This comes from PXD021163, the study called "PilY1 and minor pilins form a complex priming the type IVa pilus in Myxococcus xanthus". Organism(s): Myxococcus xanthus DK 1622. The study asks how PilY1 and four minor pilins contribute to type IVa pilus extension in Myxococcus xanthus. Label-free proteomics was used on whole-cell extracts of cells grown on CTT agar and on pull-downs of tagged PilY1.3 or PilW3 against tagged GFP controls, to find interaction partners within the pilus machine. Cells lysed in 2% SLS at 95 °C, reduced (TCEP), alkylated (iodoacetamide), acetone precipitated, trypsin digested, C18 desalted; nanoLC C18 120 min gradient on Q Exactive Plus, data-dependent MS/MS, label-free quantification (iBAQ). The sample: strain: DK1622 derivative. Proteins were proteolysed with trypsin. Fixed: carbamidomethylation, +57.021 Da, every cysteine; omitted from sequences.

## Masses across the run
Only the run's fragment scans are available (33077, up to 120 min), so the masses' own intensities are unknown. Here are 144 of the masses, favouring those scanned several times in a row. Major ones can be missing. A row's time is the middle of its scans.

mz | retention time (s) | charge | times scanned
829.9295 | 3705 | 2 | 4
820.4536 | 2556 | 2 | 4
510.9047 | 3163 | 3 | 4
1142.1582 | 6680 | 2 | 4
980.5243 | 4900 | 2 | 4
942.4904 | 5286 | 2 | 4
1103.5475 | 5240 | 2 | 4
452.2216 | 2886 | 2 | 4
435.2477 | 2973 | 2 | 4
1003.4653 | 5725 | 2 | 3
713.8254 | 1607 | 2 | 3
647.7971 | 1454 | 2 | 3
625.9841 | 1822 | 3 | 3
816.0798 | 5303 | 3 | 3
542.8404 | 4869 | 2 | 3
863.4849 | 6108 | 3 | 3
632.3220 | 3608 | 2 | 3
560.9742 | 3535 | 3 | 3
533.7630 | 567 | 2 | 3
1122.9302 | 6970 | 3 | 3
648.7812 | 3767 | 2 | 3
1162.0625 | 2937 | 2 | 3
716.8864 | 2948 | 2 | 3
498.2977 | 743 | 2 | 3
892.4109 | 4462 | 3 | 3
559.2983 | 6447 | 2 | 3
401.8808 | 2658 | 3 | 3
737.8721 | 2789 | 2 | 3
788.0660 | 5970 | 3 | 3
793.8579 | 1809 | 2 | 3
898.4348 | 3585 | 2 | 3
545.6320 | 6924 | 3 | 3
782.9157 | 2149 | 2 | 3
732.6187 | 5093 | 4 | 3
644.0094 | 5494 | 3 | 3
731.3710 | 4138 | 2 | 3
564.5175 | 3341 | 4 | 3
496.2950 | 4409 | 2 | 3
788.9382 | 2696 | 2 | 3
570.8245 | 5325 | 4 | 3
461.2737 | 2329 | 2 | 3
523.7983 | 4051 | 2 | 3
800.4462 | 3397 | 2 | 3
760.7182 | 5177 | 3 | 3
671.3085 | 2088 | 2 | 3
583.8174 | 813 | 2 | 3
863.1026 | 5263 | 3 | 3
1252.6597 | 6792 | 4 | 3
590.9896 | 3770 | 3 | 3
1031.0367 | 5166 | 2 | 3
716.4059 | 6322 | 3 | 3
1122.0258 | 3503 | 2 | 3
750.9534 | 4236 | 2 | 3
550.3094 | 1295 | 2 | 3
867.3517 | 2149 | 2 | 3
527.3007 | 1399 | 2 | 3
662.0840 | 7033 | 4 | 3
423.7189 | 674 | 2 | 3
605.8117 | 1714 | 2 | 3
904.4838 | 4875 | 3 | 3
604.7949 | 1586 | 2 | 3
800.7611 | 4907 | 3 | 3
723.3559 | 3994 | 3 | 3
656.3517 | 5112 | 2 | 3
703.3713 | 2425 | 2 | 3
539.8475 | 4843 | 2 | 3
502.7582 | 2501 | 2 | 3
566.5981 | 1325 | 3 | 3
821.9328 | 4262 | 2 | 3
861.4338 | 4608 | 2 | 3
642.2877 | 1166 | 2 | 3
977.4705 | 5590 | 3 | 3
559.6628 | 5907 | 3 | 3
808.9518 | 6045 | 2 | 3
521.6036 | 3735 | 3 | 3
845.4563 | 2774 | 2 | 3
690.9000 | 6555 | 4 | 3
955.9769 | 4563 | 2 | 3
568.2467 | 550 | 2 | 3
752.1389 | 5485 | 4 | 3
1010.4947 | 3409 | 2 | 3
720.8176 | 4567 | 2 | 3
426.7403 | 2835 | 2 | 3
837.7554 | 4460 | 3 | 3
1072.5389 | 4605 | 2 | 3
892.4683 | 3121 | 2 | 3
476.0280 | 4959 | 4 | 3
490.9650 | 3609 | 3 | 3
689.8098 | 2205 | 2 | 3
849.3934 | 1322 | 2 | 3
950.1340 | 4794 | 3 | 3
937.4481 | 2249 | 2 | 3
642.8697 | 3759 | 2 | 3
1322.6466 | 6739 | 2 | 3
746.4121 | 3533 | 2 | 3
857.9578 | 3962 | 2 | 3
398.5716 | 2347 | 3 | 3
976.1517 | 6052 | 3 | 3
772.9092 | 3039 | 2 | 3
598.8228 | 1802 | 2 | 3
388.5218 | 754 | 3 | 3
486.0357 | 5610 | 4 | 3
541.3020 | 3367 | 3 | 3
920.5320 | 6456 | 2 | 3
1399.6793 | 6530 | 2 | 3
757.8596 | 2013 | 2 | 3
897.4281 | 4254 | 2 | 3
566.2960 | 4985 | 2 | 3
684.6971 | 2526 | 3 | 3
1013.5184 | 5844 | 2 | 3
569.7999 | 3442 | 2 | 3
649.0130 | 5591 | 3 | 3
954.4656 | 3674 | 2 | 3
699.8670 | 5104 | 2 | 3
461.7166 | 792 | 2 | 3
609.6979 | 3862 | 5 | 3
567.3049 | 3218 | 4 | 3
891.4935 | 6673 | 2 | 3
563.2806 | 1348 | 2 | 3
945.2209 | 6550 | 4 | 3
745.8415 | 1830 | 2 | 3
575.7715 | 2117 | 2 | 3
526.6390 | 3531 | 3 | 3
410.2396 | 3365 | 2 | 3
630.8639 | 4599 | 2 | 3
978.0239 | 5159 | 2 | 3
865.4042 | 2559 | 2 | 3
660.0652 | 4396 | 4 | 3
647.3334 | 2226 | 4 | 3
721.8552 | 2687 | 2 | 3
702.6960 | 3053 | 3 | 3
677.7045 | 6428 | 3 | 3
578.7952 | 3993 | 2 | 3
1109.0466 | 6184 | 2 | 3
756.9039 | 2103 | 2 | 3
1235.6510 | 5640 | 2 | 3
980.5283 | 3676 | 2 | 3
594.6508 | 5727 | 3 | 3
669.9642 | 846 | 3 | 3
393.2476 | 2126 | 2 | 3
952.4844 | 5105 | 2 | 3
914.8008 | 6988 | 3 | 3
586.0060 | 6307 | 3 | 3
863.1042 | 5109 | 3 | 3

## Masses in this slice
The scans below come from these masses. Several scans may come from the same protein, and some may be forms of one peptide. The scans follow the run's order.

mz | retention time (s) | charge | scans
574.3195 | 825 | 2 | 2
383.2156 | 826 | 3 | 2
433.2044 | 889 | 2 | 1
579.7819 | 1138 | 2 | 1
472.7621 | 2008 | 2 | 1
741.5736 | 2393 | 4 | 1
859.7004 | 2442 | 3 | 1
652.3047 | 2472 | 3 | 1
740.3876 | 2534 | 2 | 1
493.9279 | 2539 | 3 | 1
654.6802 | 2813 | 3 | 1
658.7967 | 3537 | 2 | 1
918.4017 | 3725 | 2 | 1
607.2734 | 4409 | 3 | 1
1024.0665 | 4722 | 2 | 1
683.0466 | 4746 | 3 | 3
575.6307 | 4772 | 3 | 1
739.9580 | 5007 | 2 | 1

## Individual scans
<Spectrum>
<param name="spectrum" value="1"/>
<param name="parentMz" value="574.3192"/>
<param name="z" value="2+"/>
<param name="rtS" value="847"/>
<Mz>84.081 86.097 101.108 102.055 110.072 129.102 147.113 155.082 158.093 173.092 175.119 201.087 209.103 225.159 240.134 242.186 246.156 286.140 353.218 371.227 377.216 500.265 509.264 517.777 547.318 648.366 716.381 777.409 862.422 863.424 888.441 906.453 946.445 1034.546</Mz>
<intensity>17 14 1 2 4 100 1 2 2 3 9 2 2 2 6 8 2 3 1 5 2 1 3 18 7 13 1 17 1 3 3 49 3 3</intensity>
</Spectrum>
Proposed sequence: IKEETGLTTR - confident
Source protein: Proline--tRNA ligase (proS, Q1CXV1)
Interpreted peaks:
y1 175.119
y3 377.216
y5 547.318
y6 648.366
y7 777.409
y8 906.453
y9 1034.546
y9(2+) 517.777
b2 242.186
b3 371.227
y1-NH3 158.093
y8-H2O 888.441
y9-NH3(2+) 509.264
b2-NH3 225.159
b3-H2O 353.218
K-NH3 immonium 84.081
L/I immonium 86.097
K immonium 101.108
E immonium 102.055

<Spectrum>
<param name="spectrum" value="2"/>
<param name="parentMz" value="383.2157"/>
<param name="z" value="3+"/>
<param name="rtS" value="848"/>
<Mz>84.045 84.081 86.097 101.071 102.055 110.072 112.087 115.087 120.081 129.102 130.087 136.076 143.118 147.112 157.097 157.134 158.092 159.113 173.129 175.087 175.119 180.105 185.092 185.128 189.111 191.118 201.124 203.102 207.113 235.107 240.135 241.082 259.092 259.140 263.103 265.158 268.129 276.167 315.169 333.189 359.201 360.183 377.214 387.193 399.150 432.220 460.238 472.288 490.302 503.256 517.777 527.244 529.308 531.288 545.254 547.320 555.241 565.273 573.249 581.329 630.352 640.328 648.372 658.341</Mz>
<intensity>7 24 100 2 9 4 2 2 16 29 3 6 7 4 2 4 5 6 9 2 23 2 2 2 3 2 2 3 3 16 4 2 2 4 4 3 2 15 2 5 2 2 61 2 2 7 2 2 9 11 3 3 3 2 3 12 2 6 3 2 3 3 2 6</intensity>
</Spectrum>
The same neutral mass as scan 1, at another charge and at about the same time. Recurring here: that scan's y1, y3, y5, y6 and y9(2+).
Proposed sequence: IKEETGLTTR - confident
Source protein: Proline--tRNA ligase (proS, Q1CXV1)
Interpreted peaks:
y1 175.119
y2 276.167
y3 377.214
y3(2+) 189.111
y4 490.302
y5 547.320
y6 648.372
y9(2+) 517.777
b6 658.341
y1-NH3 158.092
y2-NH3 259.140
y3-H2O 359.201
y3-H2O(2+) 180.105
y4-H2O 472.288
y5-H2O 529.308
y5-H2O(2+) 265.158
y6-H2O 630.352
b6-H2O 640.328
internal TT-H2O 185.092
internal TT 203.102
internal EE-H2O 241.082
internal EE 259.092
E-H2O immonium 84.045
K-NH3 immonium 84.081
L/I immonium 86.097
E immonium 102.055
R-NH3 immonium 112.087

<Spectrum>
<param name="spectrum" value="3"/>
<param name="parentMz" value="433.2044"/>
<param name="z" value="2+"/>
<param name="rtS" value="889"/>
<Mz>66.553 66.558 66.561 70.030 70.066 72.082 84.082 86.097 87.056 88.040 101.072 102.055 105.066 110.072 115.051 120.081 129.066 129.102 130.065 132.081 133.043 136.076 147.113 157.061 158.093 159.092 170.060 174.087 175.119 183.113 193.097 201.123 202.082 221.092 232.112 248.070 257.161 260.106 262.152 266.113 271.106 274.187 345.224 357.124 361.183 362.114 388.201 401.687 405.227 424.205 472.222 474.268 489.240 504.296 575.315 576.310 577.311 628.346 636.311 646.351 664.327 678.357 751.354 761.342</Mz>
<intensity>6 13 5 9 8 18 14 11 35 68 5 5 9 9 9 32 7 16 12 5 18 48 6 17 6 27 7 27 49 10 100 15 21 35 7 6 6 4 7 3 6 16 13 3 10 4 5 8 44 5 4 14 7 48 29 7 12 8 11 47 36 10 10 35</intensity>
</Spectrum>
Proposed sequence: NSCVMVR - confident
Source protein: Proline--tRNA ligase (proS, Q1CXV1)
Interpreted peaks:
y1 175.119
y2 274.187
y3 405.227
y4 504.296
y5 664.327
y6 751.354
b2 202.082
b3 362.114
y1-NH3 158.093
y2-NH3 257.161
y3-NH3 388.201
a1 87.056
a2 174.087
V immonium 72.082
C(cam) immonium 133.043
Another precursor seems to contribute: GYATEAVR (2+), giving b2 221.092, y3 345.224, y4 474.268, y5 575.315, y6 646.351

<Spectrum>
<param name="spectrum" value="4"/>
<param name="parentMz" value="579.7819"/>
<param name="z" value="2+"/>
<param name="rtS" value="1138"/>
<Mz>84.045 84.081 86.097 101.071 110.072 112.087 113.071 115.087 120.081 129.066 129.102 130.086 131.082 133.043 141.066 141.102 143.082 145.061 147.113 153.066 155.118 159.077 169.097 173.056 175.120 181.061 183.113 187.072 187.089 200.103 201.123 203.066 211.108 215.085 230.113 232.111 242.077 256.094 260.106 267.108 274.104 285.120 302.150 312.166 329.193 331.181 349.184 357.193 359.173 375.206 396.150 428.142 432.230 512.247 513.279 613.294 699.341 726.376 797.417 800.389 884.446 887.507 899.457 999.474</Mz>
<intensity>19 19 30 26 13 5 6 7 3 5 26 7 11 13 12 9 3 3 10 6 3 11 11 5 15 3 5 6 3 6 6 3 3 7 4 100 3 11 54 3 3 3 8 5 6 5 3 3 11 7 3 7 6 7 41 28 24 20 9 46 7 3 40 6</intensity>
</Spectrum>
Proposed sequence: CVVTGEPSPGR - confident
Source protein: Proline--tRNA ligase (proS, Q1CXV1)
Interpreted peaks:
y1 175.120
y3 329.193
y5 513.279
y7 699.341
y8 800.389
y9 899.457
b2 260.106
b3 359.173
y3-NH3 312.166
a1 133.043
a2 232.111
a3 331.181
internal VT-H2O 183.113
internal GE 187.072
internal VT 201.123
E-H2O immonium 84.045
R-NH3 immonium 112.087
Another precursor seems to contribute: GTDSAITYSSR (2+), giving b2 159.077, b3 274.104, y3 349.184, y4 512.247, y5 613.294, y6 726.376, y7 797.417, y8 884.446, y9 999.474

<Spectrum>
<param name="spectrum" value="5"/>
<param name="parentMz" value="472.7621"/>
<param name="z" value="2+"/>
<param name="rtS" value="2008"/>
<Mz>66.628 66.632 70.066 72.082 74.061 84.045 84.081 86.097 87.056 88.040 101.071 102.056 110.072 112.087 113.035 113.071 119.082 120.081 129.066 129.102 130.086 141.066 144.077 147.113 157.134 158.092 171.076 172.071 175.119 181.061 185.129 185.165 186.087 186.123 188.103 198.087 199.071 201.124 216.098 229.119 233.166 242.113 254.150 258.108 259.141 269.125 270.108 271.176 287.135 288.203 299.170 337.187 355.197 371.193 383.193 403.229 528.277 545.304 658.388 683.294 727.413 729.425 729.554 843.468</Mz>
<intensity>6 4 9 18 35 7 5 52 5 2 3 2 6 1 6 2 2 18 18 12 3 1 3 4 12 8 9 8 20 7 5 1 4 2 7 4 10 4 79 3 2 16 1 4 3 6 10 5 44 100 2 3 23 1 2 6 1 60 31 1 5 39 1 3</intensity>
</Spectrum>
Proposed sequence: TNALAADLR - confident
Source protein: Proline--tRNA ligase (proS, Q1CXV1)
Interpreted peaks:
y1 175.119
y2 288.203
y3 403.229
y5 545.304
y6 658.388
y7 729.425
y8 843.468
b2 216.098
b3 287.135
y1-NH3 158.092
y2-NH3 271.176
y5-NH3 528.277
b2-H2O 198.087
b2-NH3 199.071
b3-H2O 269.125
b3-NH3 270.108
b4-NH3 383.193
a1 74.061
a2 188.103
a3 259.141
internal AL-CO 157.134
internal AL 185.129
internal NA 186.087
internal DL-CO 201.124
internal DL 229.119
internal AAD 258.108
internal NAL 299.170
internal LAAD 371.193
L/I immonium 86.097
N immonium 87.056
D immonium 88.040
R-NH3 immonium 112.087

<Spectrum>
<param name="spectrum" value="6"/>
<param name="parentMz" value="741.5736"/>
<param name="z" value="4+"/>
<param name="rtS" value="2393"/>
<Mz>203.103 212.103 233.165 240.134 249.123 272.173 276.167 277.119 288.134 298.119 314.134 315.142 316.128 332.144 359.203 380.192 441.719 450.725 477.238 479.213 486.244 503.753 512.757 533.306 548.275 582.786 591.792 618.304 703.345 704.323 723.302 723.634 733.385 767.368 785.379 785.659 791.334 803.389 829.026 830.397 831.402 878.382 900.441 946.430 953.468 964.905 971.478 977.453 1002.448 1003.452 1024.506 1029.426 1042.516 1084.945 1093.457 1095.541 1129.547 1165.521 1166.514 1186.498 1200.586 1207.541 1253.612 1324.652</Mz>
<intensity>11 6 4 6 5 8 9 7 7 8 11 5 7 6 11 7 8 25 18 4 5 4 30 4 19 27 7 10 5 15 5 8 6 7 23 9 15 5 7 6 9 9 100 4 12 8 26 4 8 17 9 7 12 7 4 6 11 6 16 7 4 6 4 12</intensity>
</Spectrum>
Proposed sequence: TTEFLWQEGHTCHETEEDAEKETR - confident
Source protein: Proline--tRNA ligase (proS, Q1CXV1)
Interpreted peaks:
y2 276.167
y4 533.306
y6 733.385
y8 977.453
y10 1207.541
y16(2+) 964.905
y17(2+) 1029.426
y18(2+) 1093.457
y19(2+) 1186.498
y19(3+) 791.334
y20(3+) 829.026
b2 203.103
b3 332.144
b4 479.213
y7-H2O 830.397
y18-NH3(2+) 1084.945
b3-H2O 314.134

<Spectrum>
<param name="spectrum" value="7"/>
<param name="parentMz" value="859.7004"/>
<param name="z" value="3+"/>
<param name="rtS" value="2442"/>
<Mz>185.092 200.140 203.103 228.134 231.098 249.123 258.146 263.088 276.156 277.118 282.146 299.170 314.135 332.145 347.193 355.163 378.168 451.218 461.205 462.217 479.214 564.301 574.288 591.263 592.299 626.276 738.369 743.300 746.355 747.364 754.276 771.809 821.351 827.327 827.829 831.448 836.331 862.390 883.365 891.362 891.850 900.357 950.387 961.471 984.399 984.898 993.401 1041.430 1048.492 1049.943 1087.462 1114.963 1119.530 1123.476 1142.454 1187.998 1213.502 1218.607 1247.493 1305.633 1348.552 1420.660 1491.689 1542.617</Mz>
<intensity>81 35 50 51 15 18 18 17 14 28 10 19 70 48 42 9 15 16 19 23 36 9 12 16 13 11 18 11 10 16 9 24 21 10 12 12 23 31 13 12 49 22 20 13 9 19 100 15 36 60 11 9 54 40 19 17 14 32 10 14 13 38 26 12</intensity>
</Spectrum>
Compared with scan 6, this peptide measures about 386.19 Da lighter. Recurring here: that scan's b2, b3 and b4. Moved by the same mass, divided by the ion's charge: that scan's y6 to 347.193 (y3 here), y8 to 591.263 (y5 here), y10 to 821.351 (y7 here), y16(2+) to 771.809 (y13(2+) here), y17(2+) to 836.331 (y14(2+) here).
Proposed sequence: TTEFLWQEGHTCHETEEDAEK - confident
Source protein: Proline--tRNA ligase (proS, Q1CXV1)
Interpreted peaks:
y2 276.156
y3 347.193
y4 462.217
y5 591.263
y7 821.351
y8 950.387
y9 1087.462
y10 1247.493
y12(2+) 743.300
y13 1542.617
y13(2+) 771.809
y14(2+) 836.331
y15(2+) 900.357
y16(2+) 993.401
y17(2+) 1049.943
y18(2+) 1123.476
y19(2+) 1187.998
b2 203.103
b3 332.145
b4 479.214
b5 592.299
y2-H2O 258.146
y14-H2O(2+) 827.327
y15-H2O(2+) 891.362
y15-NH3(2+) 891.850
y16-H2O(2+) 984.399
y17-NH3(2+) 1041.430
y18-NH3(2+) 1114.963
b2-H2O 185.092
b3-H2O 314.135
b4-H2O 461.205
b5-H2O 574.288
a4 451.218
a5 564.301
internal TE 231.098
internal EF-CO 249.123
internal EF 277.118
internal TEF 378.168
y14-H2O(2+)+i 827.829
y16-H2O(2+)+i 984.898

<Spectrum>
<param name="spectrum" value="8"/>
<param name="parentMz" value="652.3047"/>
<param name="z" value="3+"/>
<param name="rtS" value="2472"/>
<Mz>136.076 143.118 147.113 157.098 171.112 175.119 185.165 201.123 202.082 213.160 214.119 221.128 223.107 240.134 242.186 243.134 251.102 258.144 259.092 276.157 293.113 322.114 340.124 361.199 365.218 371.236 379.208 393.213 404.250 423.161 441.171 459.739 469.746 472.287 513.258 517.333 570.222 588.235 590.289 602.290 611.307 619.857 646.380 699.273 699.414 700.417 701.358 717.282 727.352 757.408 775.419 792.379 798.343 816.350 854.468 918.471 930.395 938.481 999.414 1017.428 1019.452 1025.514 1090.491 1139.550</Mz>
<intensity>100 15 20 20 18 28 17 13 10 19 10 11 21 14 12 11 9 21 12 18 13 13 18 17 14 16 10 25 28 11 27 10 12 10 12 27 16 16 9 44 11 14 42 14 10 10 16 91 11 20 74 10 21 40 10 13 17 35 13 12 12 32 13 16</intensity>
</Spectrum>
Proposed sequence: DSHTFEVNSYEELKEK - confident
Source protein: Proline--tRNA ligase (proS, Q1CXV1)
Interpreted peaks:
y1 147.113
y2 276.157
y3 404.250
y4 517.333
y5 646.380
y6 775.419
y7 938.481
y7(2+) 469.746
y8 1025.514
y8(2+) 513.258
y9 1139.550
b3 340.124
b4 441.171
b5 588.235
b6 717.282
b7 816.350
b8 930.395
b9 1017.428
y2-H2O 258.144
y6-H2O 757.408
y6-H2O(2+) 379.208
y10-NH3(2+) 611.307
b3-H2O 322.114
b4-H2O 423.161
b6-H2O 699.273
b7-H2O 798.343
b9-H2O 999.414
internal NS 202.082
internal VN 214.119
internal SY-CO 223.107
internal LK 242.186
internal EL 243.134
internal SY 251.102
internal EE 259.092
internal YE 293.113
Y immonium 136.076

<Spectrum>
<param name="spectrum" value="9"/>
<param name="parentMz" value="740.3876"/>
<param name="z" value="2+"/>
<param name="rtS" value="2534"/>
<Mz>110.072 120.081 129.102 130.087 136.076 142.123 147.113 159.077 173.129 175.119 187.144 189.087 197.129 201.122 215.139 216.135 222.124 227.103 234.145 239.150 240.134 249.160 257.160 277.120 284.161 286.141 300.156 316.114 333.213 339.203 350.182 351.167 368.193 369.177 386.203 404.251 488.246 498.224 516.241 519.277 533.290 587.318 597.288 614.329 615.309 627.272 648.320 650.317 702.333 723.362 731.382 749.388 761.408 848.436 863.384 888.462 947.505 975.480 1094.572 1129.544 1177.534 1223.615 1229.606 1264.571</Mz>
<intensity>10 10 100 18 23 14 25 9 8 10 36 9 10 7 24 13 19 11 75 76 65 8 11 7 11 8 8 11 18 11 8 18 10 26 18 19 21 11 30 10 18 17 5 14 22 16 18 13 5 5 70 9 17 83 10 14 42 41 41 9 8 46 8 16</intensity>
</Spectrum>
Proposed sequence: QKEFVSLDEAVSK - confident
Source protein: Proline--tRNA ligase (proS, Q1CXV1)
Interpreted peaks:
y1 147.113
y2 234.145
y3 333.213
y4 404.251
y5 533.290
y6 648.320
y7 761.408
y8 848.436
y9 947.505
y10 1094.572
y11 1223.615
b2 257.160
b3 386.203
y1-H2O 129.102
y1-NH3 130.087
y2-H2O 216.135
b2-H2O 239.150
b2-NH3 240.134
b3-H2O 368.193
b3-NH3 369.177
b4-NH3 516.241
b5-H2O 614.329
b5-NH3 615.309
b10-H2O 1129.544
b11-NH3 1229.606
precursor-H2O(2+) 731.382
internal SL-CO 173.129
internal SL 201.122
internal EF 277.120
internal EAV 300.156
internal DEA 316.114
F immonium 120.081

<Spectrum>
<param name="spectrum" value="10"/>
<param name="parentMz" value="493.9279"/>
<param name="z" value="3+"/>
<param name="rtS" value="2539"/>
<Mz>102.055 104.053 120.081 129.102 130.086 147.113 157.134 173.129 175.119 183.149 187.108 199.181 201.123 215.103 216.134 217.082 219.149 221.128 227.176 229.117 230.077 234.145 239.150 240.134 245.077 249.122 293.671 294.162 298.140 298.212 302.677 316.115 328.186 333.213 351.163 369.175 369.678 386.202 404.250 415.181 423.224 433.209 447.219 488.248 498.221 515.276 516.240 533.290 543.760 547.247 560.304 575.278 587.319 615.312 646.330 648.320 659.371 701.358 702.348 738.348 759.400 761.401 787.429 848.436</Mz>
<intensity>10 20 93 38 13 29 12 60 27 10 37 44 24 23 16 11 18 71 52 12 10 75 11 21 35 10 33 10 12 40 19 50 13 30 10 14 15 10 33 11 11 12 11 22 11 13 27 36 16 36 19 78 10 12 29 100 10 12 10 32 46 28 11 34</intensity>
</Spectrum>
The same neutral mass as scan 9, in a different charge state and at about the same time. Shared peaks include that scan's y1, y2, y3, y4, y5, y6, y7 and y8.
Proposed sequence: QKEFVSLDEAVSK - confident
Source protein: Proline--tRNA ligase (proS, Q1CXV1)
Interpreted peaks:
y1 147.113
y2 234.145
y3 333.213
y4 404.250
y5 533.290
y6 648.320
y7 761.401
y8 848.436
b3 386.202
y1-H2O 129.102
y1-NH3 130.086
y2-H2O 216.134
b2-H2O 239.150
b2-NH3 240.134
b2-H2O(2+) 120.081
b3-NH3 369.175
b4-NH3 516.240
b5-NH3 615.312
b6-H2O 701.358
b6-NH3 702.348
precursor-NH3(3+) 488.248
internal DEA 316.115
internal DEAV 415.181
E immonium 102.055
Another precursor seems to contribute: DVLVIGDGAK (2+), giving b2 215.103, b3 328.186, y5 447.219, y6 560.304, y7 659.371

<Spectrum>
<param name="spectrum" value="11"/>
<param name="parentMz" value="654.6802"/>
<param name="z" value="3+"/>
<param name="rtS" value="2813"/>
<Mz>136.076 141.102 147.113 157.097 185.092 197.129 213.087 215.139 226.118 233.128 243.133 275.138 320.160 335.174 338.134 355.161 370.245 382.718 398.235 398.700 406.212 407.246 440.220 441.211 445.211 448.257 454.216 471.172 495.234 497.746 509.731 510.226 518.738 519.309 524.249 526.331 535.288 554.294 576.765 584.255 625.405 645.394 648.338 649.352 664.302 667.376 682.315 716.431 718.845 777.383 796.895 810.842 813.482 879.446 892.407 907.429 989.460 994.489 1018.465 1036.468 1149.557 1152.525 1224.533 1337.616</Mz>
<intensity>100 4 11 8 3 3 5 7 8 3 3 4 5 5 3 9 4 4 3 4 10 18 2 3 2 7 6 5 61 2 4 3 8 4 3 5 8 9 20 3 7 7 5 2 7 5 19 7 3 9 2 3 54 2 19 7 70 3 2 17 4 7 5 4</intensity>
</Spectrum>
Proposed sequence: KAGLGVVLDDDDTKSPGFK - fairly confident
Source protein: Proline--tRNA ligase (proS, Q1CXV1)
Interpreted peaks:
y1 147.113
y4 448.257
y5 535.288
y7(2+) 382.718
y8 879.446
y9 994.489
y9(2+) 497.746
y11 1224.533
y12 1337.616
y13(2+) 718.845
y15(2+) 796.895
b4 370.245
b6 526.331
b7 625.405
Another precursor seems to contribute: LSAHDGTPQEIPAGSQLIK (3+), giving b5 524.249, y6 645.394, b7 682.315, y7 716.431, y8 813.482, b9 907.429, b10 1036.468, b11 1149.557

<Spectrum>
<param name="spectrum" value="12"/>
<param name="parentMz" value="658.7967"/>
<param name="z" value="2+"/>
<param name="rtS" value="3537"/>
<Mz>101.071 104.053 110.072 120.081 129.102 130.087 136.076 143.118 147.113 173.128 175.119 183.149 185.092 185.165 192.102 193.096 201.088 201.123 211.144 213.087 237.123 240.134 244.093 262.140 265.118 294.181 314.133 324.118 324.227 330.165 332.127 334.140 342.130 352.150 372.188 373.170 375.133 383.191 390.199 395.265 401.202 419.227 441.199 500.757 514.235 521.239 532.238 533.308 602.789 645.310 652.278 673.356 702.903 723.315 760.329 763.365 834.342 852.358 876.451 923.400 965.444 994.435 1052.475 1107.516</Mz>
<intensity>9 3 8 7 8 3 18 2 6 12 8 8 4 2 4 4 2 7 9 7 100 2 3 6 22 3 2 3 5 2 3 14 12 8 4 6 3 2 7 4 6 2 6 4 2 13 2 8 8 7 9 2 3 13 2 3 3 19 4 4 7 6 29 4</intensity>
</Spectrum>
Proposed sequence: TYSIEAMMQDK - confident
Source protein: Proline--tRNA ligase (proS, Q1CXV1)
Interpreted peaks:
y1 147.113
y2 262.140
y3 390.199
y4 521.239
y5 652.278
y6 723.315
y7 852.358
y8 965.444
y9 1052.475
b2 265.118
b3 352.150
y1-H2O 129.102
y1-NH3 130.087
y3-H2O 372.188
y3-NH3 373.170
y7-H2O 834.342
b3-H2O 334.140
a2 237.123
internal SI-CO 173.128
internal EA 201.088
internal SI 201.123
internal QD 244.093
internal SIE 330.165
internal EAM 332.127
internal MQD 375.133
internal SIEA 401.202
Q immonium 101.071
M immonium 104.053
Y immonium 136.076

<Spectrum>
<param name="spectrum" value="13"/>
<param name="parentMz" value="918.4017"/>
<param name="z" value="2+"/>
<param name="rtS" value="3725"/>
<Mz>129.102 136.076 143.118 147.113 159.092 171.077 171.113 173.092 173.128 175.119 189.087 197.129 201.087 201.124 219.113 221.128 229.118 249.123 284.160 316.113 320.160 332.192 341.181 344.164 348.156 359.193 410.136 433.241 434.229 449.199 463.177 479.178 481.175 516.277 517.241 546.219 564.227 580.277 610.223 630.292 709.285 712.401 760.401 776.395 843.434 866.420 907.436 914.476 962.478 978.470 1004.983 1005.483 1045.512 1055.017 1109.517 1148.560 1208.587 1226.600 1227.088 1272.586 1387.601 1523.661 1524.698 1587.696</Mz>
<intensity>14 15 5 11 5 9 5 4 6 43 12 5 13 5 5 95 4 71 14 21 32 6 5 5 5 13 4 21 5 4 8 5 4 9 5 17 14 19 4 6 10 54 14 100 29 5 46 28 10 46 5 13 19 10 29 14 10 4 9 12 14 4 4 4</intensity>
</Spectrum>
Proposed sequence: TFAEDYMAMPVM(+15.99)TGQK - confident
Source protein: Proline--tRNA ligase (proS, Q1CXV1)
Interpreted peaks:
y1 147.113
y3 332.192
y4 433.241
y5 580.277
y7 776.395
y8 907.436
y9 978.470
y10 1109.517
y11 1272.586
y12 1387.601
y14 1587.696
b2 249.123
b3 320.160
b4 449.199
b5 564.227
y1-H2O 129.102
y5-CH4SO 516.277
y7-CH4SO 712.401
y8-CH4SO 843.434
y9-CH4SO 914.476
y10-CH4SO 1045.512
y11-CH4SO 1208.587
b5-H2O 546.219
b6-H2O 709.285
a2 221.128
internal AE-CO 173.092
internal PV 197.129
internal AE 201.087
internal FA 219.113
internal AED 316.113
internal PVM(+15.99) 344.164
internal FAE 348.156
internal DYM 410.136
internal AEDY 479.178
internal DYMA 481.175
internal PVM(+15.99)TGQ 630.292
Y immonium 136.076

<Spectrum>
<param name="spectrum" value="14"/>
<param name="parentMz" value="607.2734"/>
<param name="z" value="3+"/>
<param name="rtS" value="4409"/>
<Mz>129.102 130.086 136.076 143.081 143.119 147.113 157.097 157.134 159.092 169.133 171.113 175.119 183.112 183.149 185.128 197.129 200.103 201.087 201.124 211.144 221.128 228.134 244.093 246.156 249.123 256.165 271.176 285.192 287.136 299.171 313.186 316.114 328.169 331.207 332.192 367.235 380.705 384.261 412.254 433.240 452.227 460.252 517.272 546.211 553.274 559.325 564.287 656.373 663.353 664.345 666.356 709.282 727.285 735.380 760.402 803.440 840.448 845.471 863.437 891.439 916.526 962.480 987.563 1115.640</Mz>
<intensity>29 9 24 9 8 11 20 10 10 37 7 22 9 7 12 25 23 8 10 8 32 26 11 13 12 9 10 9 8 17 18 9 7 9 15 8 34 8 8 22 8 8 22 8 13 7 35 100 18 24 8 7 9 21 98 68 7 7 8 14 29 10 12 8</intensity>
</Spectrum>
Relative to scan 13, the neutral mass is about 15.99 Da lighter. Shared peaks include scan 13's b2, y1, y3 and y4. Shifted by that mass: that scan's y5 to 564.287, y7 to 760.402, y8 to 891.439, y9 to 962.480.
Proposed sequence: TFAEDYMAMPVMTGQK - confident
Source protein: Proline--tRNA ligase (proS, Q1CXV1)
Interpreted peaks:
y1 147.113
y3 332.192
y4 433.240
y5 564.287
y6 663.353
y7 760.402
y7(2+) 380.705
y8 891.439
y9 962.480
b2 249.123
b6 727.285
y1-H2O 129.102
y1-NH3 130.086
b5-H2O 546.211
b6-H2O 709.282
a2 221.128
internal TGQ 287.136
internal AED 316.114
internal MPV 328.169
Y immonium 136.076

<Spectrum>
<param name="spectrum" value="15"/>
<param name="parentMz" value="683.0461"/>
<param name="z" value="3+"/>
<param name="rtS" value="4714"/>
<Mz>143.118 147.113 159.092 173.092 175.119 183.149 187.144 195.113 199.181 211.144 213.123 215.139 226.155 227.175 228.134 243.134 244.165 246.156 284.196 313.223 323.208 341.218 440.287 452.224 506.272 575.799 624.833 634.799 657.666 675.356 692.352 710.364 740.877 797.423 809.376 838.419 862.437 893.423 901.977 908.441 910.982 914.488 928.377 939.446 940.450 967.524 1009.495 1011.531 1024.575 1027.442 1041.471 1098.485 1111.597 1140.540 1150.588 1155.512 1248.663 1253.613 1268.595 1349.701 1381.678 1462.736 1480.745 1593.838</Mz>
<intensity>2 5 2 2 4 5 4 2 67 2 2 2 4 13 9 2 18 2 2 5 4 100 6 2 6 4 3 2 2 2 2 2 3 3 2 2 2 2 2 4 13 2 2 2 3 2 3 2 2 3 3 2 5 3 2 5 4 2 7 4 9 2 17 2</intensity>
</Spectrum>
Proposed sequence: LIGGLIMTHSDDAGLIVPPK - confident
Source protein: Proline--tRNA ligase (proS, Q1CXV1)
Interpreted peaks:
y1 147.113
y2 244.165
y4 440.287
y10 1024.575
y11 1111.597
y12 1248.663
y12(2+) 624.833
y13 1349.701
y13(2+) 675.356
y14 1480.745
y14(2+) 740.877
y15 1593.838
y15(2+) 797.423
y18(2+) 910.982
y19(2+) 967.524
b2 227.175
b3 284.196
b4 341.218
b12 1253.613
b14 1381.678
y2-H2O 226.155
y14-H2O 1462.736
y18-H2O(2+) 901.977
b4-H2O 323.208
a2 199.181
a4 313.223
internal PP 195.113
internal IGG 228.134

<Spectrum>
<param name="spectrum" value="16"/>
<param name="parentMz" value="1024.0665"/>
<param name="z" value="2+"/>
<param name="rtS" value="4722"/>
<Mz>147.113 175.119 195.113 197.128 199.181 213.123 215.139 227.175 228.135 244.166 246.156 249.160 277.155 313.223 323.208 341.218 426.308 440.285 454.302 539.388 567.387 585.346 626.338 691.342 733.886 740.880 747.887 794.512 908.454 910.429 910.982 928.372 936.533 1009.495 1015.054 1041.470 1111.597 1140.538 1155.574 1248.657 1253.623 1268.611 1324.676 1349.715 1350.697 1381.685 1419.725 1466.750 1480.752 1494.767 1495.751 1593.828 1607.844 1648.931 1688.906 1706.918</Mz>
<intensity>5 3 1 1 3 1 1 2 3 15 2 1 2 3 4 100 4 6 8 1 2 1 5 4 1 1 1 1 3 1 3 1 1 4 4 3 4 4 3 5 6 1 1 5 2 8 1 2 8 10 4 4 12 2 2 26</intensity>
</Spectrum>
The same neutral mass as scan 15, at another charge and at about the same time. Shared peaks include that scan's y4, y11, y12, y13, y14, y14(2+), y15 and y18(2+).
Proposed sequence: LIGGLIMTHSDDAGLIVPPK - confident
Source protein: Proline--tRNA ligase (proS, Q1CXV1)
Interpreted peaks:
y1 147.113
y2 244.166
y4 440.285
y8 794.512
y11 1111.597
y12 1248.657
y13 1349.715
y14 1480.752
y14(2+) 740.880
y15 1593.828
y18(2+) 910.982
b2 227.175
b4 341.218
b5 454.302
b6 567.387
b9 936.533
b12 1253.623
b14 1381.685
b14(2+) 691.342
b15 1494.767
b15(2+) 747.887
b16 1607.844
b17 1706.918
b4-H2O 323.208
b17-H2O 1688.906
a2 199.181
a4 313.223
a5 426.308
a6 539.388
precursor-H2O(2+) 1015.054
internal PP 195.113
internal VP 197.128
internal IGG 228.135

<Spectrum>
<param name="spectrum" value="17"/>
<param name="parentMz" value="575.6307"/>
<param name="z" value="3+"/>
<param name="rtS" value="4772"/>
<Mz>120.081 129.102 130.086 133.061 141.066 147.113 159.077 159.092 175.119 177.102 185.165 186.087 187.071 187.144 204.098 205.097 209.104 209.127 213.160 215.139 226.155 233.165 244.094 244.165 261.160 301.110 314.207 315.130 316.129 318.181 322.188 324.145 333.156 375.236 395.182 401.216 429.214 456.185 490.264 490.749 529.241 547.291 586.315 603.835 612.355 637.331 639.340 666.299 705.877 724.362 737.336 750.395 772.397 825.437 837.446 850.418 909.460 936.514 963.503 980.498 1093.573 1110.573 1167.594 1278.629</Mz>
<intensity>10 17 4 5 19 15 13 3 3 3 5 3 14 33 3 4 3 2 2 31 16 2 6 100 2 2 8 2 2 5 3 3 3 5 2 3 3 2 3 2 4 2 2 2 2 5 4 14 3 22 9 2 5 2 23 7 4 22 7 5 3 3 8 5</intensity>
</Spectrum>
Proposed sequence: ADQGFLLAHWNLDPK - confident
Source protein: Proline--tRNA ligase (proS, Q1CXV1)
Interpreted peaks:
y1 147.113
y2 244.165
y5 586.315
y6 772.397
y7 909.460
y8 980.498
y8(2+) 490.749
y9 1093.573
y9(2+) 547.291
y10(2+) 603.835
y12(2+) 705.877
b2 187.071
b3 315.130
y1-H2O 129.102
y1-NH3 130.086
y2-H2O 226.155
a2 159.077
internal GFL 318.181
internal LAH 322.188
internal QGF 333.156
internal AHW 395.182
internal WNLD 529.241
F immonium 120.081
W immonium 159.092
Another precursor seems to contribute: TLVLSFDLSR (2+), giving y1 175.119, b2 215.139, b3 314.207, y3 375.236, y4 490.264, y5 637.331, y6 724.362, y7 837.446, y8 936.514

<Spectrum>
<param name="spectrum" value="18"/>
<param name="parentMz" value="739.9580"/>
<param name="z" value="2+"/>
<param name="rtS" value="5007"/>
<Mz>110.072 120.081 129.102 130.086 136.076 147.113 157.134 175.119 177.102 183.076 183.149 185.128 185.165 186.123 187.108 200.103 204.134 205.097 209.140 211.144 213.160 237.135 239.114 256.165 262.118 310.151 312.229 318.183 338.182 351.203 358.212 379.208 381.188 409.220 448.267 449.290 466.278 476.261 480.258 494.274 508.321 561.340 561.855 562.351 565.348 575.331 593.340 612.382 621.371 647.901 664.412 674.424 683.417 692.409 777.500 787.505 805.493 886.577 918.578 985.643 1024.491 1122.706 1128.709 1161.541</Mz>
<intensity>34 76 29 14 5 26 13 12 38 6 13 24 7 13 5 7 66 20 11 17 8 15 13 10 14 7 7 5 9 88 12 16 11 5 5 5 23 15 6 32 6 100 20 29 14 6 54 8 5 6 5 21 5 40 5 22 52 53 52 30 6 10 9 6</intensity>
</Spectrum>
Proposed sequence: LAATHVVIIPIFGK - confident
Source protein: Proline--tRNA ligase (proS, Q1CXV1)
Interpreted peaks:
y1 147.113
y2 204.134
y3 351.203
y5 561.340
y6 674.424
y7 787.505
y8 886.577
y9 985.643
y10 1122.706
y10(2+) 561.855
y11(2+) 612.382
y12(2+) 647.901
y13(2+) 683.417
b2 185.128
b3 256.165
b5 494.274
b6 593.340
b7 692.409
b8 805.493
b9 918.578
b10(2+) 508.321
b11 1128.709
y1-H2O 129.102
y1-NH3 130.086
y2-H2O 186.123
y2-NH3 187.108
b5-H2O 476.261
b6-H2O 575.331
a2 157.134
a5 466.278
a6 565.348
a7 664.412
a8 777.500
internal FG-CO 177.102
internal IP-CO 183.149
internal VI-CO 185.165
internal FG 205.097
internal HV-CO 209.140
internal IP 211.144
internal VI 213.160
internal HV 237.135
internal TH 239.114
internal ATH 310.151
internal VVI 312.229
internal IFG 318.183
internal THV 338.182
internal PIF 358.212
internal AATH 381.188
internal ATHV 409.220
internal HVVI 449.290
H immonium 110.072
F immonium 120.081

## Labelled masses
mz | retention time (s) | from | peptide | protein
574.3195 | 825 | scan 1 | IKEETGLTTR | proS
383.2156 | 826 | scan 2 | IKEETGLTTR | proS
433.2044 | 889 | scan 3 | NSCVMVR | proS
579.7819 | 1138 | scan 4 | CVVTGEPSPGR | proS
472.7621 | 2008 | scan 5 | TNALAADLR | proS
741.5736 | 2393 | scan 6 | TTEFLWQEGHTCHETEEDAEKETR | proS
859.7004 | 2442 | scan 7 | TTEFLWQEGHTCHETEEDAEK | proS
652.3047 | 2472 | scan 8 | DSHTFEVNSYEELKEK | proS
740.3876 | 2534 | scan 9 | QKEFVSLDEAVSK | proS
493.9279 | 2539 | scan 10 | QKEFVSLDEAVSK | proS
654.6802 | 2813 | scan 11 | KAGLGVVLDDDDTKSPGFK | proS
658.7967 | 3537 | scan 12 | TYSIEAMMQDK | proS
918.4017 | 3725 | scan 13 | TFAEDYMAMPVM(+15.99)TGQK | proS
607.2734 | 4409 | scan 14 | TFAEDYMAMPVMTGQK | proS
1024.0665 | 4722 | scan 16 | LIGGLIMTHSDDAGLIVPPK | proS
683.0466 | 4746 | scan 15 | LIGGLIMTHSDDAGLIVPPK | proS
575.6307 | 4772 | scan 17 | ADQGFLLAHWNLDPK | proS
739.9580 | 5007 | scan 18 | LAATHVVIIPIFGK | proS

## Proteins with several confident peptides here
- Scans 1, 2, 3, 4, 5, 6, 7, 8, 9, 10, 11, 12, 13, 14, 15, 16, 17 and 18: 14 peptides of Proline--tRNA ligase (proS, Q1CXV1). These scans cover residues 157-180, 188-203, 215-225, 269-302, 315-342, 365-371, 376-388, 409-439, 444-453 and 466-476 of its 483 residues.